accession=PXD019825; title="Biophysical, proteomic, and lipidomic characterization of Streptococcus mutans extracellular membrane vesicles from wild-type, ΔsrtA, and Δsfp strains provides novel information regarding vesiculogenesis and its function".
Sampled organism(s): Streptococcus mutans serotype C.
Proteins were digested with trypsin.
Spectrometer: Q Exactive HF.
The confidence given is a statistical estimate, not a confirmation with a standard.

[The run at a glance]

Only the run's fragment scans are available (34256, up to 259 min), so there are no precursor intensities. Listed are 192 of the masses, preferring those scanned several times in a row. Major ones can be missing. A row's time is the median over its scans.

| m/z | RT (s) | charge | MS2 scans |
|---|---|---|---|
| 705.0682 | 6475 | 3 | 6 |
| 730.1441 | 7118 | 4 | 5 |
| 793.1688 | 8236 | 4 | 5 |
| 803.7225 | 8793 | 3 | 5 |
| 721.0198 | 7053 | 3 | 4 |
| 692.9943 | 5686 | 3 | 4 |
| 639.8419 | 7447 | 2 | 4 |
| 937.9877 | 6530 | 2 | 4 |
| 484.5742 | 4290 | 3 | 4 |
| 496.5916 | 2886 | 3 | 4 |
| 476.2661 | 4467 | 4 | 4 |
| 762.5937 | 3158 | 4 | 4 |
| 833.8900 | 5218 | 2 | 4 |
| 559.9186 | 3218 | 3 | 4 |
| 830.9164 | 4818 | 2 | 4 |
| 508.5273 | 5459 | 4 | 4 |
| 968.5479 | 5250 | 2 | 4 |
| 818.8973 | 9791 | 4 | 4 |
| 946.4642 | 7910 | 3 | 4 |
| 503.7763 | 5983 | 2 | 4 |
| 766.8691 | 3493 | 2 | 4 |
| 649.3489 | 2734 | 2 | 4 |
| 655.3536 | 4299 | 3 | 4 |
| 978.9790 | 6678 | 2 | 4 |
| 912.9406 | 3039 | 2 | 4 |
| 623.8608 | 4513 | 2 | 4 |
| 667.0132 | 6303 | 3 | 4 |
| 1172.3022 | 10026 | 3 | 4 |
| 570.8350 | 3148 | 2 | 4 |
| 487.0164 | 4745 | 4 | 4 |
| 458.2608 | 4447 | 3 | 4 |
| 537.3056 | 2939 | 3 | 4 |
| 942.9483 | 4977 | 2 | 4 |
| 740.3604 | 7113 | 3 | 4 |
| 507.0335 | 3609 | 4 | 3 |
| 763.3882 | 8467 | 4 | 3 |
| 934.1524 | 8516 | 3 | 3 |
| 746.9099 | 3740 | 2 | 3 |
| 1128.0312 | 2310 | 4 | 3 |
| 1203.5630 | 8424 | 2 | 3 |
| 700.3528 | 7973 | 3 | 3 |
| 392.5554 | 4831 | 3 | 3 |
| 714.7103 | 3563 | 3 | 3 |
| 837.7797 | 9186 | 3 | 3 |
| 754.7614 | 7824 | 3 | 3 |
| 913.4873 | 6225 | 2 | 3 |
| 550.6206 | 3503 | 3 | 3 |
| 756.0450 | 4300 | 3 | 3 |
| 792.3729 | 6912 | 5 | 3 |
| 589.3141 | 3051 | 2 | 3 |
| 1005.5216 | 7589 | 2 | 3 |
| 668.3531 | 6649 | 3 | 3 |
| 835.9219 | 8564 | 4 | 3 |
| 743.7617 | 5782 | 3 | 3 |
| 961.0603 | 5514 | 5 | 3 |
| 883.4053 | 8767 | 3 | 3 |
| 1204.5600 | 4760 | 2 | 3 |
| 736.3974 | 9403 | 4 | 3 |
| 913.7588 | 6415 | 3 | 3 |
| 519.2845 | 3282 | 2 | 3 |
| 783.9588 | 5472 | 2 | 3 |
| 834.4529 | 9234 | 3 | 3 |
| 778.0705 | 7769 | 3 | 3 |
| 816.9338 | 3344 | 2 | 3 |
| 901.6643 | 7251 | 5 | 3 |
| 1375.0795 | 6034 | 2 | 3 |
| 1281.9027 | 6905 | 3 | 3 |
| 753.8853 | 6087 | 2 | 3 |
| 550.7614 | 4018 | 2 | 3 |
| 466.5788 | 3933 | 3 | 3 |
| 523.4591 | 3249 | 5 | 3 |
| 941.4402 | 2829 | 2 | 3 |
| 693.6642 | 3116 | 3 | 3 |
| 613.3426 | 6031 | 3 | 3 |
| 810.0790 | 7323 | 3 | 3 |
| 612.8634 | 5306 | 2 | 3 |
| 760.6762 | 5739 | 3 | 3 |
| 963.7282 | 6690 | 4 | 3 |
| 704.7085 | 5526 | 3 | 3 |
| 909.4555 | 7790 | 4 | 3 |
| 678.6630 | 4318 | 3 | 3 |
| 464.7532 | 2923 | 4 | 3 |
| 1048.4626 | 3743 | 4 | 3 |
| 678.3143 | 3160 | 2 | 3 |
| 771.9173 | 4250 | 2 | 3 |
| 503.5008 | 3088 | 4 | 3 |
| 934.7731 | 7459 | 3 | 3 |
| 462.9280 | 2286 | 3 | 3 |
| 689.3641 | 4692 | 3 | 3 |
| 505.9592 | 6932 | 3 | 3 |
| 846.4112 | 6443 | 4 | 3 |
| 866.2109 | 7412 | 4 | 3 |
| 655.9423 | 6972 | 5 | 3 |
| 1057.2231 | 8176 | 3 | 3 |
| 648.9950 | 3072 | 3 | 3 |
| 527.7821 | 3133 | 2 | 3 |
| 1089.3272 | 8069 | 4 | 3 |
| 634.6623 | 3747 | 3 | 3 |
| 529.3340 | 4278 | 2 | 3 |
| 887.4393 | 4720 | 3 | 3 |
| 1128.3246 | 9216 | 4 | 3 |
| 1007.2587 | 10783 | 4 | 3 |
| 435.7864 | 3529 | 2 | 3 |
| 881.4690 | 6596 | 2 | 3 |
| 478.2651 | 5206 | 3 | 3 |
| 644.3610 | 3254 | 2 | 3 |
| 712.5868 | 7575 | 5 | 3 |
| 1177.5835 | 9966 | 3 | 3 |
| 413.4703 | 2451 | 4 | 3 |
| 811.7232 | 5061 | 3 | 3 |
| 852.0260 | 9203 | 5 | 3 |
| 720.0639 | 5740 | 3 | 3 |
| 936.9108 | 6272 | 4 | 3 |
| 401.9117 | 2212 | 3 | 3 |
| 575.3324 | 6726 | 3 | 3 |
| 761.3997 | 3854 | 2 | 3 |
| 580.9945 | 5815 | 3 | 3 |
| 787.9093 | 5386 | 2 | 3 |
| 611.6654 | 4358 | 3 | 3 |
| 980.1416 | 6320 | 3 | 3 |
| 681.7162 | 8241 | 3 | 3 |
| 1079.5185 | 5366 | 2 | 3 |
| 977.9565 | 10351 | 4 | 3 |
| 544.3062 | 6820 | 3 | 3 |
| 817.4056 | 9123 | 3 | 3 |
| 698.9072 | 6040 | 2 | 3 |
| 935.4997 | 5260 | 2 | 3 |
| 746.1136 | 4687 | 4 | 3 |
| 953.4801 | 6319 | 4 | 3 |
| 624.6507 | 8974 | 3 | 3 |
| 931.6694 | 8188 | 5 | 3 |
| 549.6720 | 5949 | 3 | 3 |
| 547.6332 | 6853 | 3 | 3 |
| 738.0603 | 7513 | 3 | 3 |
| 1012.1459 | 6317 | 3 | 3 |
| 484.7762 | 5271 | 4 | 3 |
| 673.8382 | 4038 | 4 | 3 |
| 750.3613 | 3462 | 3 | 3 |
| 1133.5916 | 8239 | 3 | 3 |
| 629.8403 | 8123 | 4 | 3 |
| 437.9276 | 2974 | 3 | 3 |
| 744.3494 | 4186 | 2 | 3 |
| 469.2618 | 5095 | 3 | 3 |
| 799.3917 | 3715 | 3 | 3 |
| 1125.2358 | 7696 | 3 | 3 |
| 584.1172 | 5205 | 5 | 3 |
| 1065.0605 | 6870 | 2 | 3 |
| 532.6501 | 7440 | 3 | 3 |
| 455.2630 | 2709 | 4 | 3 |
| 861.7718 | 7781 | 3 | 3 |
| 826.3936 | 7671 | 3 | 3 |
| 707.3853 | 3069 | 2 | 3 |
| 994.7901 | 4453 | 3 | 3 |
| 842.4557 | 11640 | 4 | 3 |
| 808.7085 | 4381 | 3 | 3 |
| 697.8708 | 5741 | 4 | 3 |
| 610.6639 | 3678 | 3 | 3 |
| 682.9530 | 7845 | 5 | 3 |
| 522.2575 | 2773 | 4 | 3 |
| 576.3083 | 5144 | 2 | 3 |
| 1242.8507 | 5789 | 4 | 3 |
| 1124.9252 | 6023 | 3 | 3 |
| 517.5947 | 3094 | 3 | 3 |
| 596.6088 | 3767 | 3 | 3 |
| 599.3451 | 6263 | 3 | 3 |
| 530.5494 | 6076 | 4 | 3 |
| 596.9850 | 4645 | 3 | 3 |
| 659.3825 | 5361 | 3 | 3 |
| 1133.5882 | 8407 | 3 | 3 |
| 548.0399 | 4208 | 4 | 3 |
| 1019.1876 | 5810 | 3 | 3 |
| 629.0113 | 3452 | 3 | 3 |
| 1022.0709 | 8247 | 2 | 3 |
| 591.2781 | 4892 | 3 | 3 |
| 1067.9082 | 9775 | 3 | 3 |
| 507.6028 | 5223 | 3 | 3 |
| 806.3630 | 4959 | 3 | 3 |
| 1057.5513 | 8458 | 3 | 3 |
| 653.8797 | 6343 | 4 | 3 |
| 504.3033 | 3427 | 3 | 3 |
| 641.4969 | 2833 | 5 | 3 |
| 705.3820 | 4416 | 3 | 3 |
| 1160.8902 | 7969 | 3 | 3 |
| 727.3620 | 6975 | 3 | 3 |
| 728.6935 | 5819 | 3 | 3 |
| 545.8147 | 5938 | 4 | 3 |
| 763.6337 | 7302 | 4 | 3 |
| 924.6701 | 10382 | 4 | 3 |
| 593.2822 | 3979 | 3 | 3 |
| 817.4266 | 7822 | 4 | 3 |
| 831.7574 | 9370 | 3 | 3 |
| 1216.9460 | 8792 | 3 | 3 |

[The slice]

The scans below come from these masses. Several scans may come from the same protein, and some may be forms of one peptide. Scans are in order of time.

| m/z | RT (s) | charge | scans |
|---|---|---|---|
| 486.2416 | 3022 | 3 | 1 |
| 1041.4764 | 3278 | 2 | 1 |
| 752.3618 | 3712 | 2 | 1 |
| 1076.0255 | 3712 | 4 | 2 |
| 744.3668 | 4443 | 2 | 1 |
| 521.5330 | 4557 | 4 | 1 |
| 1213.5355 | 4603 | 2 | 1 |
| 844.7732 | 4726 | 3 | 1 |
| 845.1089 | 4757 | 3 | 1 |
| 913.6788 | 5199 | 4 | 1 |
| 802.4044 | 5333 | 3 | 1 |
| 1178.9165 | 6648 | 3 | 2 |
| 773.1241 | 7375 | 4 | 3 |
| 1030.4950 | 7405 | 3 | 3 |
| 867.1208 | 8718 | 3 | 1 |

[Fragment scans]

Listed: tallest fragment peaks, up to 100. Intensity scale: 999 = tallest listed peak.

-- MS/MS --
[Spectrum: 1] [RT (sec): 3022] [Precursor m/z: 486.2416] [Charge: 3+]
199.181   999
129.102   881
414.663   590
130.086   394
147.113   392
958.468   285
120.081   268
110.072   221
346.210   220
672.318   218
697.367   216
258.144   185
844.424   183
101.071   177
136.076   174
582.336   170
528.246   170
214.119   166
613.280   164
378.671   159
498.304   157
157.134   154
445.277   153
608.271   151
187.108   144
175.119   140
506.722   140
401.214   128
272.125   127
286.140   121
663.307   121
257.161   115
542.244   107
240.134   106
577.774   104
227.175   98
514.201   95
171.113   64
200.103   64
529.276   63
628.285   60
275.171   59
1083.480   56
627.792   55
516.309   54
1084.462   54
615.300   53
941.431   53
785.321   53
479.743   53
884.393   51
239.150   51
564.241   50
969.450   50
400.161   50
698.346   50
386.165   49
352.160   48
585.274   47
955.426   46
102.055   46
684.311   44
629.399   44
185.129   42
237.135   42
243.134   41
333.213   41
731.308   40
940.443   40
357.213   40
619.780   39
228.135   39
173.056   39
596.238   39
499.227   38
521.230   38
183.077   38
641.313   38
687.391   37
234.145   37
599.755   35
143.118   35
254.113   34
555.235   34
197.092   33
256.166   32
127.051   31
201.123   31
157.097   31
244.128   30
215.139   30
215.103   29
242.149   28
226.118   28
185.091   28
Putative peptide: LAQYQADLAAVQK plus a potassium ion in place of a proton (+37.956 Da), site not determined
Chance of being right: 0.90
Protein: Major cell-surface adhesin PAc (pac, P11657) (or a close relative)
Ion assignments:
- 101.071: immonium Q
- 129.102: y1-H2O
- 130.086: y1-NH3
- 136.076: immonium Y
- 147.113: y1
- 157.134: a2
- 185.129: b2
- 242.149: int AAV
- 256.166: int LAA
- 257.161: y2-H2O
- 258.144: y2-NH3
- 275.171: y2
- 357.213: y3-NH3
- 445.277: y4
- 516.309: y5
- 627.792: y11-H2O++
- 628.285: y11-NH3++
- 629.399: y6
- 663.307: y12-H2O++
- 672.318: y12++
- 941.431: b8
- 1083.480: b10

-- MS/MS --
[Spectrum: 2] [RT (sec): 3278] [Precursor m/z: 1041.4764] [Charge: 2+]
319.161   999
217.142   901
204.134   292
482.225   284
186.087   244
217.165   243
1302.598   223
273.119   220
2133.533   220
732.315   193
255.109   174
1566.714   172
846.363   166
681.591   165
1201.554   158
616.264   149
Putative peptide: GQSATATYTNLQNSYYN(+0.98)GK
Chance of being right: 0.99
Protein: Major cell-surface adhesin PAc (pac, P11657) (or a close relative)
Ion assignments:
- 186.087: b2
- 204.134: y2
- 255.109: b3-H2O
- 273.119: b3
- 319.161: y3
- 482.225: y4
- 732.315: y6
- 846.363: y7
- 1201.554: y10
- 1302.598: y11
- 1566.714: y13

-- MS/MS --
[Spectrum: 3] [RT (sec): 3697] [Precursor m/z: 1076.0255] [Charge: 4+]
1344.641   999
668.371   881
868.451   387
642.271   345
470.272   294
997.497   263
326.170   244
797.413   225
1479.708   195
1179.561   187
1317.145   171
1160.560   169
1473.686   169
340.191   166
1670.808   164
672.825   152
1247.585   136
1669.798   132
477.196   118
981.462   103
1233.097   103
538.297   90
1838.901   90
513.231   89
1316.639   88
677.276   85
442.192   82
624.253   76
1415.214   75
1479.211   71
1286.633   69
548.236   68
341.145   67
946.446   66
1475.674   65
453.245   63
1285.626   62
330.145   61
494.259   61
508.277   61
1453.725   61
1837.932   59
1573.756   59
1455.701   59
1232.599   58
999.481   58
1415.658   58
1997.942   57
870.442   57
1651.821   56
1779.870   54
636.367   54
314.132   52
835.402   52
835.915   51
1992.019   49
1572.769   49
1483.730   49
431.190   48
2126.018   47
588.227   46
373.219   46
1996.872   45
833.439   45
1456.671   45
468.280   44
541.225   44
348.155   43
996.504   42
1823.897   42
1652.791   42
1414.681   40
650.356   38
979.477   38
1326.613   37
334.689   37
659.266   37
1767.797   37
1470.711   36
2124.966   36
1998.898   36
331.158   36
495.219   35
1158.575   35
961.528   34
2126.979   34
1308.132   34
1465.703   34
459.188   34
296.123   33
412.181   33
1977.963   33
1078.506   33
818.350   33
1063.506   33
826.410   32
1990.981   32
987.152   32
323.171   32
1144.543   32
Putative peptide: TPDQAEPNKPTPPTYETEKPLEPAPVEPSYEAEPTPPTR
Chance of being right: 0.99
Protein: Major cell-surface adhesin PAc (pac, P11657) (or a close relative)
Ion assignments:
- 296.123: b3-H2O
- 314.132: b3
- 326.170: int PVE
- 330.145: int PSY-H2O
- 334.689: y6++
- 341.145: int PDQ
- 348.155: int PSY
- 373.219: y3
- 412.181: int PDQA
- 442.192: b4
- 453.245: y4-NH3
- 468.280: int EKPL
- 470.272: y4
- 477.196: int EPSY
- 494.259: int PTPPT
- 495.219: b5-H2O
- 508.277: int PLEPA
- 513.231: b5
- 538.297: int PNKPT
- 541.225: int PDQAE
- 548.236: int PSYEA
- 624.253: b6-H2O
- 642.271: b6
- 650.356: y6-H2O
- 668.371: y6
- 672.825: y12++
- 677.276: int PSYEAE
- 797.413: y7
- 826.410: y15-H2O++
- 835.402: y15++
- 868.451: y8
- 979.477: y9-H2O
- 981.462: b9
- 997.497: y9
- 1078.506: b10
- 1160.560: y10
- 1179.561: b11
- 1232.599: b22++
- 1233.097: b22++ isotope
- 1247.585: y11
- 1308.132: b24-NH3++
- 1316.639: b24++
- 1317.145: b24++ isotope
- 1326.613: y12-H2O
- 1344.641: y12
- 1414.681: b26++
- 1456.671: y13-NH3
- 1470.711: b27-NH3++
- 1473.686: y13
- 1479.211: b27++
- 1479.708: b27++ isotope
- 1572.769: y14
- 1652.791: b30++
- 1669.798: y15
- 1670.808: y15 isotope

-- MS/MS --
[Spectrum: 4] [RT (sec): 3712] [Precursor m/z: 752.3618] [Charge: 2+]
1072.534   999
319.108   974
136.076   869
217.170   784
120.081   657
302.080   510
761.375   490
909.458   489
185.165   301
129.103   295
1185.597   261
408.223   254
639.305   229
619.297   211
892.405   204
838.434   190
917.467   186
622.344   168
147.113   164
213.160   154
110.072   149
Putative peptide: NGM(+15.99)IYATDTLNFK
Chance of being right: 0.99
Protein: Major cell-surface adhesin PAc (pac, P11657)
Ion assignments:
- 120.081: immonium F
- 129.103: y1-H2O
- 136.076: immonium Y
- 147.113: y1
- 302.080: b3-NH3
- 319.108: b3
- 408.223: y3
- 622.344: y5
- 838.434: y7
- 909.458: y8
- 1072.534: y9
- 1185.597: y10

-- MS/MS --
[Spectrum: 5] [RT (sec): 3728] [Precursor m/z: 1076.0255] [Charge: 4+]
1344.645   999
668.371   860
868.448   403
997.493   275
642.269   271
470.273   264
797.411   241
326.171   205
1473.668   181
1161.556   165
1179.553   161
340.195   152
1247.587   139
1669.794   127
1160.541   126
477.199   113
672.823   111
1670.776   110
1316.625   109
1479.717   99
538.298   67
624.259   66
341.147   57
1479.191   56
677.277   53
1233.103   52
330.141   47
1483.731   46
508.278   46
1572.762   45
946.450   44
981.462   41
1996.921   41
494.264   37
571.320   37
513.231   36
Same precursor as scan 3. Recurring here: that scan's y9, y10, y11, y12, y12++, y13, y14 and y15.
Putative peptide: TPDQAEPNKPTPPTYETEKPLEPAPVEPSYEAEPTPPTR
Chance of being right: 0.90
Protein: Major cell-surface adhesin PAc (pac, P11657) (or a close relative)
Ion assignments:
- 326.171: y6-NH3++
- 340.195: int PNK
- 341.147: int PDQ
- 470.273: y4
- 477.199: int EPSY
- 508.278: int PLEPA
- 513.231: b5
- 538.298: int PNKPT
- 571.320: y5
- 624.259: b6-H2O
- 642.269: b6
- 668.371: y6
- 672.823: y12++
- 677.277: int PSYEAE
- 797.411: y7
- 868.448: y8
- 981.462: b9
- 997.493: y9
- 1160.541: y10
- 1161.556: b11-H2O
- 1179.553: b11
- 1247.587: y11
- 1316.625: b24++
- 1344.645: y12
- 1473.668: y13
- 1572.762: y14
- 1669.794: y15
- 1996.921: b18

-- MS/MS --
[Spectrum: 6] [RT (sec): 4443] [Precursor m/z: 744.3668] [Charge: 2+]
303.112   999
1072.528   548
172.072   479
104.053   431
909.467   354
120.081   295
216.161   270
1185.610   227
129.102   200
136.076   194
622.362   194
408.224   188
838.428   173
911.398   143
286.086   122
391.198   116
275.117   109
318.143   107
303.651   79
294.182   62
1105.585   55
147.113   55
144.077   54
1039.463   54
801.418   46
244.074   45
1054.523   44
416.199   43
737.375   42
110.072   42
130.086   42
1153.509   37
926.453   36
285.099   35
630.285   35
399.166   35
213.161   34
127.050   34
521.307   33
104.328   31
Against scan 4, this peptide measures about 15.99 Da lighter. Shared peaks include that scan's y1, y3, y7, y8, y9 and y10. Shifted by that mass: scan 4's b3 to 303.112.
Putative peptide: NGMIYATDTLNFK
Chance of being right: 0.99
Protein: Major cell-surface adhesin PAc (pac, P11657)
Ion assignments:
- 104.053: immonium M
- 120.081: immonium F
- 129.102: y1-H2O
- 130.086: y1-NH3
- 136.076: immonium Y
- 144.077: a2
- 147.113: y1
- 172.072: b2
- 275.117: a3
- 285.099: b3-H2O
- 286.086: b3-NH3
- 294.182: y2
- 303.112: b3
- 391.198: y3-NH3
- 399.166: b4-NH3
- 408.224: y3
- 416.199: b4
- 521.307: y4
- 622.362: y5
- 737.375: y6
- 838.428: y7
- 909.467: y8
- 1054.523: y9-H2O
- 1072.528: y9
- 1185.610: y10

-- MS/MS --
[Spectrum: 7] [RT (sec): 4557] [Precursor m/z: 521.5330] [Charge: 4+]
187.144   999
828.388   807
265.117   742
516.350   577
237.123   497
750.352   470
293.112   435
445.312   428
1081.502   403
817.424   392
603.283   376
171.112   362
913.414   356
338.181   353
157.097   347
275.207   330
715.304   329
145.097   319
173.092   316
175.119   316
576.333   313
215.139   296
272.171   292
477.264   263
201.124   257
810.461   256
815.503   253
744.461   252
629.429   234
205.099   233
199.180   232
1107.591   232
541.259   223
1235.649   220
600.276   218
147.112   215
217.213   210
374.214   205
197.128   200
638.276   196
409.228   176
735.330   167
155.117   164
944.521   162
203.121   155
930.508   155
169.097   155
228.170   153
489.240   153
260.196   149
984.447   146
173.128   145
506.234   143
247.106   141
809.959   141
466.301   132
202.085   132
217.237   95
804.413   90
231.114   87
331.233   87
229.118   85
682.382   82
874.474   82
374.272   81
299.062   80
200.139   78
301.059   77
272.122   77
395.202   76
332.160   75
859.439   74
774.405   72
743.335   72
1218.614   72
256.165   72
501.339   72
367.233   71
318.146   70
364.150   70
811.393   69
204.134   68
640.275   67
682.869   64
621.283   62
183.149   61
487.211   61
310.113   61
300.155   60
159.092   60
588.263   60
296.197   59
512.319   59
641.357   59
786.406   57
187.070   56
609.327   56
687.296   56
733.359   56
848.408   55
Putative peptide: ATYEAALKQYEADLAAVKK
Chance of being right: 0.99
Protein: Major cell-surface adhesin PAc (pac, P11657) (or a close relative)
Ion assignments:
- 145.097: a2
- 147.112: y1
- 173.092: b2
- 256.165: int AAL
- 272.122: int EAA
- 275.207: y2
- 300.155: int ADL
- 318.146: b3-H2O
- 364.150: int YEA
- 374.272: y3
- 445.312: y4
- 516.350: y5
- 609.327: y11-H2O++
- 629.429: y6
- 682.382: y12++
- 744.461: y7
- 809.959: y15++
- 810.461: y15++ isotope
- 811.393: b15-NH3++
- 815.503: y8
- 874.474: y16++
- 1107.591: y10
- 1235.649: y11

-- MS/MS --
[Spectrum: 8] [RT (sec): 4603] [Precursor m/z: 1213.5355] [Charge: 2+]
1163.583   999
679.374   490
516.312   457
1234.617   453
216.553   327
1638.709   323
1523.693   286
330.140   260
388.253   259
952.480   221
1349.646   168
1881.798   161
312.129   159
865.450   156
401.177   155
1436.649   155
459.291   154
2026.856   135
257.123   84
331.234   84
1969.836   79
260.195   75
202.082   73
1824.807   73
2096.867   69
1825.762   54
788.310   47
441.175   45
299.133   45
Putative peptide: NSQAGSGWDSSDAPNSWYGAGAIK
Chance of being right: 0.99
Protein: Major cell-surface adhesin PAc (pac, P11657)
Ion assignments:
- 202.082: b2
- 257.123: int QAG
- 260.195: y2
- 299.133: int PNS
- 312.129: b3-H2O
- 330.140: b3
- 331.234: y3
- 388.253: y4
- 401.177: b4
- 441.175: b5-NH3
- 459.291: y5
- 516.312: y6
- 679.374: y7
- 865.450: y8
- 952.480: y9
- 1163.583: y11
- 1234.617: y12
- 1349.646: y13
- 1523.693: y15
- 1824.807: y17

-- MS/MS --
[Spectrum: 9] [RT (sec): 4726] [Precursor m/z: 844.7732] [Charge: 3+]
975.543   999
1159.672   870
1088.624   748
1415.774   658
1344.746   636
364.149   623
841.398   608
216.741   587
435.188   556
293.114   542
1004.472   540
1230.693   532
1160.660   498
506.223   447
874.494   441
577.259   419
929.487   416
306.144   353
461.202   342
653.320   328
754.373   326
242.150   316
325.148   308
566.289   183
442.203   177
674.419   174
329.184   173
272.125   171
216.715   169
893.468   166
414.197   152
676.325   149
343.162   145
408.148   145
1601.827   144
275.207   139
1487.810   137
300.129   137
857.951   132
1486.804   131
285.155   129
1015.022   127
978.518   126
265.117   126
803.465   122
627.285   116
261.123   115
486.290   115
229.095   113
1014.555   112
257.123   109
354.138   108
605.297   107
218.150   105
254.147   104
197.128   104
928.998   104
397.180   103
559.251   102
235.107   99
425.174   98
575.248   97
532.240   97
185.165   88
Putative peptide: AAYEAAVAANNAANAALTAENTAIKK
Chance of being right: 0.99
Protein: Major cell-surface adhesin PAc (pac, P11657) (or a close relative)
Ion assignments:
- 235.107: int AY
- 242.150: int AAV
- 257.123: int AAN
- 265.117: int YE-CO
- 272.125: int EAA
- 275.207: y2
- 293.114: int YE
- 300.129: int ANN
- 306.144: b3
- 364.149: int AYE
- 435.188: b4
- 506.223: b5
- 559.251: b6-H2O
- 577.259: b6
- 674.419: y6
- 676.325: b7
- 803.465: y7
- 857.951: y17++
- 874.494: y8
- 893.468: y18++
- 928.998: y19++
- 975.543: y9
- 978.518: y20++
- 1088.624: y10
- 1159.672: y11
- 1230.693: y12
- 1344.746: y13
- 1415.774: y14
- 1486.804: y15
- 1487.810: y15 isotope
Apparently also in the isolation window: EASTGFVNDGNGMTFYSTSGYQAK, 3+, precursor 844.70. Ions: y2 218.150, y5 566.289, y6 653.320, y7 754.373, y8 841.398

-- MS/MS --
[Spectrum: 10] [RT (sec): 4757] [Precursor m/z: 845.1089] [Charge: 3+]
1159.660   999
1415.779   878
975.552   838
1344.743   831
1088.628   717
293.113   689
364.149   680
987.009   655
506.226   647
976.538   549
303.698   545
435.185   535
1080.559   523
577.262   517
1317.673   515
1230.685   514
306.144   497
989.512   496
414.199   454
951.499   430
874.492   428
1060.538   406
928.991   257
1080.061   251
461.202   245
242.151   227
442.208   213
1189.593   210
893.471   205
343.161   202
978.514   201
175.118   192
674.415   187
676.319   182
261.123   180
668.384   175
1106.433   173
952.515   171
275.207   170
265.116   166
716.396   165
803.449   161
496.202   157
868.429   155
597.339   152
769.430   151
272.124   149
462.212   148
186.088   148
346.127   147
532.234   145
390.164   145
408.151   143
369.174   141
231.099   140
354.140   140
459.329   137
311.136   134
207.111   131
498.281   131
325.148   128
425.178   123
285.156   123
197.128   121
Putative peptide: AAYEAAVAANNAANAALTAENTAIKK at M+1
Chance of being right: 0.90
Protein: Major cell-surface adhesin PAc (pac, P11657) (or a close relative)
Ion assignments:
- 186.088: int AN
- 242.151: int AAV
- 265.116: int YE-CO
- 272.124: int EAA
- 275.207: y2
- 293.113: int YE
- 306.144: b3
- 364.149: int AYE
- 435.185: b4
- 459.329: y4
- 506.226: b5
- 577.262: b6
- 674.415: y6
- 676.319: b7
- 803.449: y7
- 874.492: y8
- 893.471: y18++
- 928.991: y19++
- 975.552: y9
- 978.514: y20++
- 1088.628: y10
- 1159.660: y11
- 1230.685: y12
- 1344.743: y13
- 1415.779: y14

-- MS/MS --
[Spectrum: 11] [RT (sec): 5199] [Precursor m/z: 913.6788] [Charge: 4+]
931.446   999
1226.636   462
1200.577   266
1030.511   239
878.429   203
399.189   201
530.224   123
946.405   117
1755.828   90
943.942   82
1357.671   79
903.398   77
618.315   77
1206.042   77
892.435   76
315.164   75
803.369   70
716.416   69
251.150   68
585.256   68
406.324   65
Putative peptide: MSGPNNYVTVGATSATN(+0.98)VMPVSDMPVVPGKDNTDGK
Chance of being right: 0.30
Next best: MSGPNNYVTVGATSATNVMPVSDMPVVPGKDNTDGK at M+1 (0.10); MSGPN(+0.98)NYVTVGATSATNVMPVSDMPVVPGKDNTDGK (0.10); MSGPNN(+0.98)YVTVGATSATNVMPVSDMPVVPGKDNTDGK (0.10); something unlisted (0.40)
The 1 Da shift has two readings: isotope or deamidation.
Protein: a variant or close relative of Major cell-surface adhesin PAc (pac, P11657), if the peptide is right
Ion assignments for the leading candidate:
- 399.189: int PVSD
- 530.224: int PVSDM
- 878.429: y17++
- 931.446: y9
- 943.942: y18++
- 946.405: b9-H2O
- 1030.511: y10
- 1226.636: y12
- 1357.671: y13
- 1755.828: y17

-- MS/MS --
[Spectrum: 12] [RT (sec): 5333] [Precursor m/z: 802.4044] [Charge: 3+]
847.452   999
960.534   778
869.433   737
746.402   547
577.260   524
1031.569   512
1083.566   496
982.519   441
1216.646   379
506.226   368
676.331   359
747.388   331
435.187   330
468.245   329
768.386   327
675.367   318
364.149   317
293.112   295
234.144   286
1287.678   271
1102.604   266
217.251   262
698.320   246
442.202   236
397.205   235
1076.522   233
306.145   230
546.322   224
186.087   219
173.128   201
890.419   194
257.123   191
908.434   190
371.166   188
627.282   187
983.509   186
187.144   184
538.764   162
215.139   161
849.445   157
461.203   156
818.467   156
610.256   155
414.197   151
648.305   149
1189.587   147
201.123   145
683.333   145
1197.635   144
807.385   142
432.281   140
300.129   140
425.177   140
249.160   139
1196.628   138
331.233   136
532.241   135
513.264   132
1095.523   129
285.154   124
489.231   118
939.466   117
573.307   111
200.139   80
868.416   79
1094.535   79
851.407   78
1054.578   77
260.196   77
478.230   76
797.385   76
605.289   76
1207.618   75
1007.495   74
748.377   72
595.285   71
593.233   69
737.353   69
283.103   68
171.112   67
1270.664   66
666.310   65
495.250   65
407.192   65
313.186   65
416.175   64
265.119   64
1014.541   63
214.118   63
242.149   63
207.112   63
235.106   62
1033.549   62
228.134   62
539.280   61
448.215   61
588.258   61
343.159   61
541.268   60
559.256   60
Putative peptide: AAYEAAVAANDAANAALTAENTAIK
Chance of being right: 0.99
Protein: Major cell-surface adhesin PAc (pac, P11657) (or a close relative)
Ion assignments:
- 242.149: int AAV
- 257.123: int AAN
- 260.196: y2
- 306.145: b3
- 313.186: int AAVA
- 331.233: y3
- 364.149: int AYE
- 407.192: a4
- 416.175: int TAEN
- 432.281: y4
- 435.187: b4
- 478.230: a5
- 506.226: b5
- 546.322: y5
- 559.256: b6-H2O
- 577.260: b6
- 675.367: y6
- 676.331: b7
- 746.402: y7
- 847.452: y8
- 960.534: y9
- 1014.541: y10-NH3
- 1031.569: y10
- 1102.604: y11
- 1216.646: y12
- 1270.664: y13-NH3
- 1287.678: y13
Apparently also in the isolation window: LYKDSEATVSLLTITSNVAYSK, 3+, precursor 801.76. Ions: y2 234.144, y3 397.205, y4 468.245, y7 768.386, b7 807.385, y8 869.433, b8 908.434, y9 982.519, b9 1007.495, y10 1083.566, b10 1094.535, b11 1207.618

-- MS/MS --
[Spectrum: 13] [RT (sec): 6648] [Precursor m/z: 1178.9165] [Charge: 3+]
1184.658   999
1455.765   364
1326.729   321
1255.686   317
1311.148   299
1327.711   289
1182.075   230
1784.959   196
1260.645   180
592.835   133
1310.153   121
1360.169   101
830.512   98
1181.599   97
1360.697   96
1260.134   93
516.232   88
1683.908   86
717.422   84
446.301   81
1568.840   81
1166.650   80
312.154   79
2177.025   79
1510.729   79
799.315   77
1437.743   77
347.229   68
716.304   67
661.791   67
Putative peptide: ITDANGNEVTGVSVDN(+0.98)YTSLEVAPQEIRDVLSK
Chance of being right: 0.70
Next best: ITDAN(+0.98)GNEVTGVSVDNYTSLEVAPQEIRDVLSK (0.05); something unlisted (0.25)
Same sequence; the site is what is uncertain.
Protein: a variant or close relative of Major cell-surface adhesin PAc (pac, P11657), if the peptide is right
Ion assignments for the leading candidate:
- 312.154: b3-H2O
- 347.229: y3
- 446.301: y4
- 592.835: y10++
- 717.422: y6
- 830.512: y7
- 1166.650: y10-H2O
- 1184.658: y10
- 1255.686: y11
- 1260.645: y23++
- 1311.148: y24++
- 1360.697: y25++
- 1510.729: y28++
- 1683.908: y15
- 1784.959: y16

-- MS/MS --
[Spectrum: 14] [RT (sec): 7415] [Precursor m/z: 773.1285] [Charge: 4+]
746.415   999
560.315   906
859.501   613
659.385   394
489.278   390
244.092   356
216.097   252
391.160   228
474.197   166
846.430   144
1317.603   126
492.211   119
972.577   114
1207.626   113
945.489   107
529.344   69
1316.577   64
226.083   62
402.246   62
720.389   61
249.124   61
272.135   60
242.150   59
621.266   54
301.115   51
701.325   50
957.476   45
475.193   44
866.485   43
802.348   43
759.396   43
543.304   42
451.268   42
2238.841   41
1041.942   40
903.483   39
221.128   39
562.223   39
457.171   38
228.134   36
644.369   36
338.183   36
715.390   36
Putative peptide: NEFTFYDEDGKPINFDNALLSVASLNR
Chance of being right: 0.90
Protein: a variant or close relative of Major cell-surface adhesin PAc (pac, P11657)
Ion assignments:
- 216.097: a2
- 221.128: int FT-CO
- 226.083: b2-H2O
- 228.134: int IN
- 244.092: b2
- 249.124: int FT
- 272.135: y2-NH3
- 301.115: int DNA
- 391.160: b3
- 402.246: y3
- 474.197: b4-H2O
- 489.278: y4
- 492.211: b4
- 560.315: y5
- 621.266: b5-H2O
- 659.385: y6
- 701.325: int PINFDN
- 746.415: y7
- 802.348: b6
- 859.501: y8
- 972.577: y9

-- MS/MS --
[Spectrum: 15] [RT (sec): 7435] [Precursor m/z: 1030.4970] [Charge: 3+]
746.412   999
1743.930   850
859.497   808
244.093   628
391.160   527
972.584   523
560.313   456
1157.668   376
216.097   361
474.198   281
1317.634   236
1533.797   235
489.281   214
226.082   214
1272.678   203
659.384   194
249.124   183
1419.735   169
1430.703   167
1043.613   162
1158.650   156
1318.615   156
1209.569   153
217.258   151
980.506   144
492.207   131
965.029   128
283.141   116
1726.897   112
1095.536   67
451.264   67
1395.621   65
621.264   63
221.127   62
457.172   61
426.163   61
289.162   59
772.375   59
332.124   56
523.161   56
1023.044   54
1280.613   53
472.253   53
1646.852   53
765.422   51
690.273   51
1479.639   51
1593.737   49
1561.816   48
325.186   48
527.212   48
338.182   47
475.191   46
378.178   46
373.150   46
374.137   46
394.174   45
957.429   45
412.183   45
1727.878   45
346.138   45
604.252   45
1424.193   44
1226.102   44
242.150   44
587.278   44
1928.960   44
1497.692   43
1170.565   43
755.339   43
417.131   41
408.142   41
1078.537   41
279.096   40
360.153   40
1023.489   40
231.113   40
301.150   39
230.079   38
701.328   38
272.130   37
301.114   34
Same neutral mass as scan 14, in a different charge state and at about the same time. The peaks in common include that scan's b3, b4, y4, y5, y6, y7, y8 and y9.
Putative peptide: NEFTFYDEDGKPINFDNALLSVASLNR
Chance of being right: 0.99
Protein: a variant or close relative of Major cell-surface adhesin PAc (pac, P11657)
Ion assignments:
- 216.097: a2
- 221.127: int FT-CO
- 226.082: b2-H2O
- 230.079: int DN
- 231.113: int FT-H2O
- 244.093: b2
- 249.124: int FT
- 272.130: y2-NH3
- 279.096: int YD
- 289.162: y2
- 301.114: int DNA
- 301.150: int DGK
- 325.186: int PIN
- 373.150: b3-H2O
- 374.137: b3-NH3
- 391.160: b3
- 394.174: int TFY-H2O
- 412.183: int TFY
- 426.163: int FYD
- 472.253: y4-NH3
- 474.198: b4-H2O
- 489.281: y4
- 492.207: b4
- 527.212: int TFYD
- 560.313: y5
- 587.278: int PINFD
- 621.264: b5-H2O
- 659.384: y6
- 701.328: int PINFDN
- 746.412: y7
- 859.497: y8
- 965.029: y18++
- 972.584: y9
- 1043.613: y10
- 1078.537: y20-NH3++
- 1157.668: y11
- 1226.102: y22++
- 1272.678: y12
- 1419.735: y13
- 1533.797: y14
- 1726.897: y16-NH3
- 1743.930: y16
Apparently also in the isolation window: LQMDLLGHDFFIYTDANDNTTNVLYR, 3+, precursor 1030.49. Ions: b2 242.150, y2 338.182, y3 451.264, y6 765.422, y8 980.506, b9 1023.489, y9 1095.536, b10 1170.565, y11 1280.613, b11 1317.634, b12 1430.703

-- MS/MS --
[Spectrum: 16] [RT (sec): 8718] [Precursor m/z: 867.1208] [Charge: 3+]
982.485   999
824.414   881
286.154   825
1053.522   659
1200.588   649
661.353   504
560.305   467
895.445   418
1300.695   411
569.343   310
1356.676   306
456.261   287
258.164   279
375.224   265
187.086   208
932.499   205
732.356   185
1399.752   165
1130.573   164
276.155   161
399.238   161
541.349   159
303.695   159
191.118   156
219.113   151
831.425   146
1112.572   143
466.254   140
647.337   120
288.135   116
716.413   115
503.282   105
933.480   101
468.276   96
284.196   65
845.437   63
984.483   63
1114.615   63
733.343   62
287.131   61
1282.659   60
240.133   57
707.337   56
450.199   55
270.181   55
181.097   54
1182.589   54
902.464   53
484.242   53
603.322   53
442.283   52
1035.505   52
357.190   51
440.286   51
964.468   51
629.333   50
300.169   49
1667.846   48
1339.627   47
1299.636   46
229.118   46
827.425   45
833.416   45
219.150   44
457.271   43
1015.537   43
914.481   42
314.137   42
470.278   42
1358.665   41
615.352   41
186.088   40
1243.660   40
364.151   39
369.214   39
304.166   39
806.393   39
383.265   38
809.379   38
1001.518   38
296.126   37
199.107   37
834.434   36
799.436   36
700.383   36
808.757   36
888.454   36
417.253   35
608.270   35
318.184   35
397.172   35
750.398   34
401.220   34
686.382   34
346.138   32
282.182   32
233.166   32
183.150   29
Putative peptide: VWLGIFTDPTLGVFASAYTGQVEK
Chance of being right: 0.99
Protein: Major cell-surface adhesin PAc (pac, P11657) (or a close relative)
Ion assignments:
- 181.097: int PT-H2O
- 186.088: int GQ
- 191.118: int FA-CO
- 199.107: int PT
- 219.113: int FA
- 229.118: int VE
- 258.164: a2
- 270.181: int LGV
- 276.155: y2
- 284.196: int LGI
- 286.154: b2
- 296.126: int TDP-H2O
- 300.169: int WL
- 304.166: int GVF
- 314.137: int TDP
- 346.138: int FTD-H2O
- 357.190: int WLG
- 364.151: int FTD
- 369.214: int PTLG
- 375.224: y3
- 399.238: b3
- 417.253: int LGVF
- 450.199: int YTGQ
- 456.261: b4
- 470.278: int WLGI
- 503.282: y4
- 541.349: a5
- 560.305: y5
- 569.343: b5
- 615.352: int PTLGVF
- 661.353: y6
- 716.413: b6
- 806.393: y7-H2O
- 824.414: y7
- 834.434: y16++
- 895.445: y8
- 914.481: b8-H2O
- 932.499: b8
- 933.480: y18-H2O++
- 964.468: y9-H2O
- 982.485: y9
- 1035.505: y10-H2O
- 1053.522: y10
- 1112.572: b10-H2O
- 1130.573: b10
- 1182.589: y11-H2O
- 1200.588: y11
- 1243.660: b11
- 1300.695: b12
- 1356.676: y13
- 1399.752: b13
- 1667.846: y16

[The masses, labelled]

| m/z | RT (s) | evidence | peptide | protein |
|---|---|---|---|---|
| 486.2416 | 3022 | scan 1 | LAQYQADLAAVQK and a potassium ion in place of a proton (+37.956 Da), position not fixed by the fragments | pac (or a close relative) |
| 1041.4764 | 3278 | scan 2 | GQSATATYTNLQNSYYN(+0.98)GK | pac (or a close relative) |
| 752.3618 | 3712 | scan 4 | NGM(+15.99)IYATDTLNFK | pac |
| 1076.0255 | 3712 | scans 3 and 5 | TPDQAEPNKPTPPTYETEKPLEPAPVEPSYEAEPTPPTR | pac (or a close relative) |
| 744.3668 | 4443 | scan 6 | NGMIYATDTLNFK | pac |
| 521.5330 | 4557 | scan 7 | ATYEAALKQYEADLAAVKK | pac (or a close relative) |
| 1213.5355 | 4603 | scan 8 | NSQAGSGWDSSDAPNSWYGAGAIK | pac |
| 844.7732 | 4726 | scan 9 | AAYEAAVAANNAANAALTAENTAIKK | pac (or a close relative) |
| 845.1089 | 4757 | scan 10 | AAYEAAVAANNAANAALTAENTAIKK at M+1 | pac (or a close relative) |
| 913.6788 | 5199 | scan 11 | MSGPNNYVTVGATSATN(+0.98)VMPVSDMPVVPGKDNTDGK (only a guess) | a variant or close relative of pac, if the peptide is right |
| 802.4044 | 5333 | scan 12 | AAYEAAVAANDAANAALTAENTAIK | pac (or a close relative) |
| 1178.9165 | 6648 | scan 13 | ITDANGNEVTGVSVDN(+0.98)YTSLEVAPQEIRDVLSK (uncertain) | a variant or close relative of pac, if the peptide is right |
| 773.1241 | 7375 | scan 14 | NEFTFYDEDGKPINFDNALLSVASLNR | a variant or close relative of pac |
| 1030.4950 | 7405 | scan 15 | NEFTFYDEDGKPINFDNALLSVASLNR | a variant or close relative of pac |
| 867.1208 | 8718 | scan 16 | VWLGIFTDPTLGVFASAYTGQVEK | pac (or a close relative) |

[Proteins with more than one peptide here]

- Scans 1, 2, 3, 4, 5, 6, 7, 8, 9, 10, 12, 14, 15 and 16: 10 peptides of Major cell-surface adhesin PAc (pac, P11657) or of its close relatives. Scans 11 and 13 may belong here too.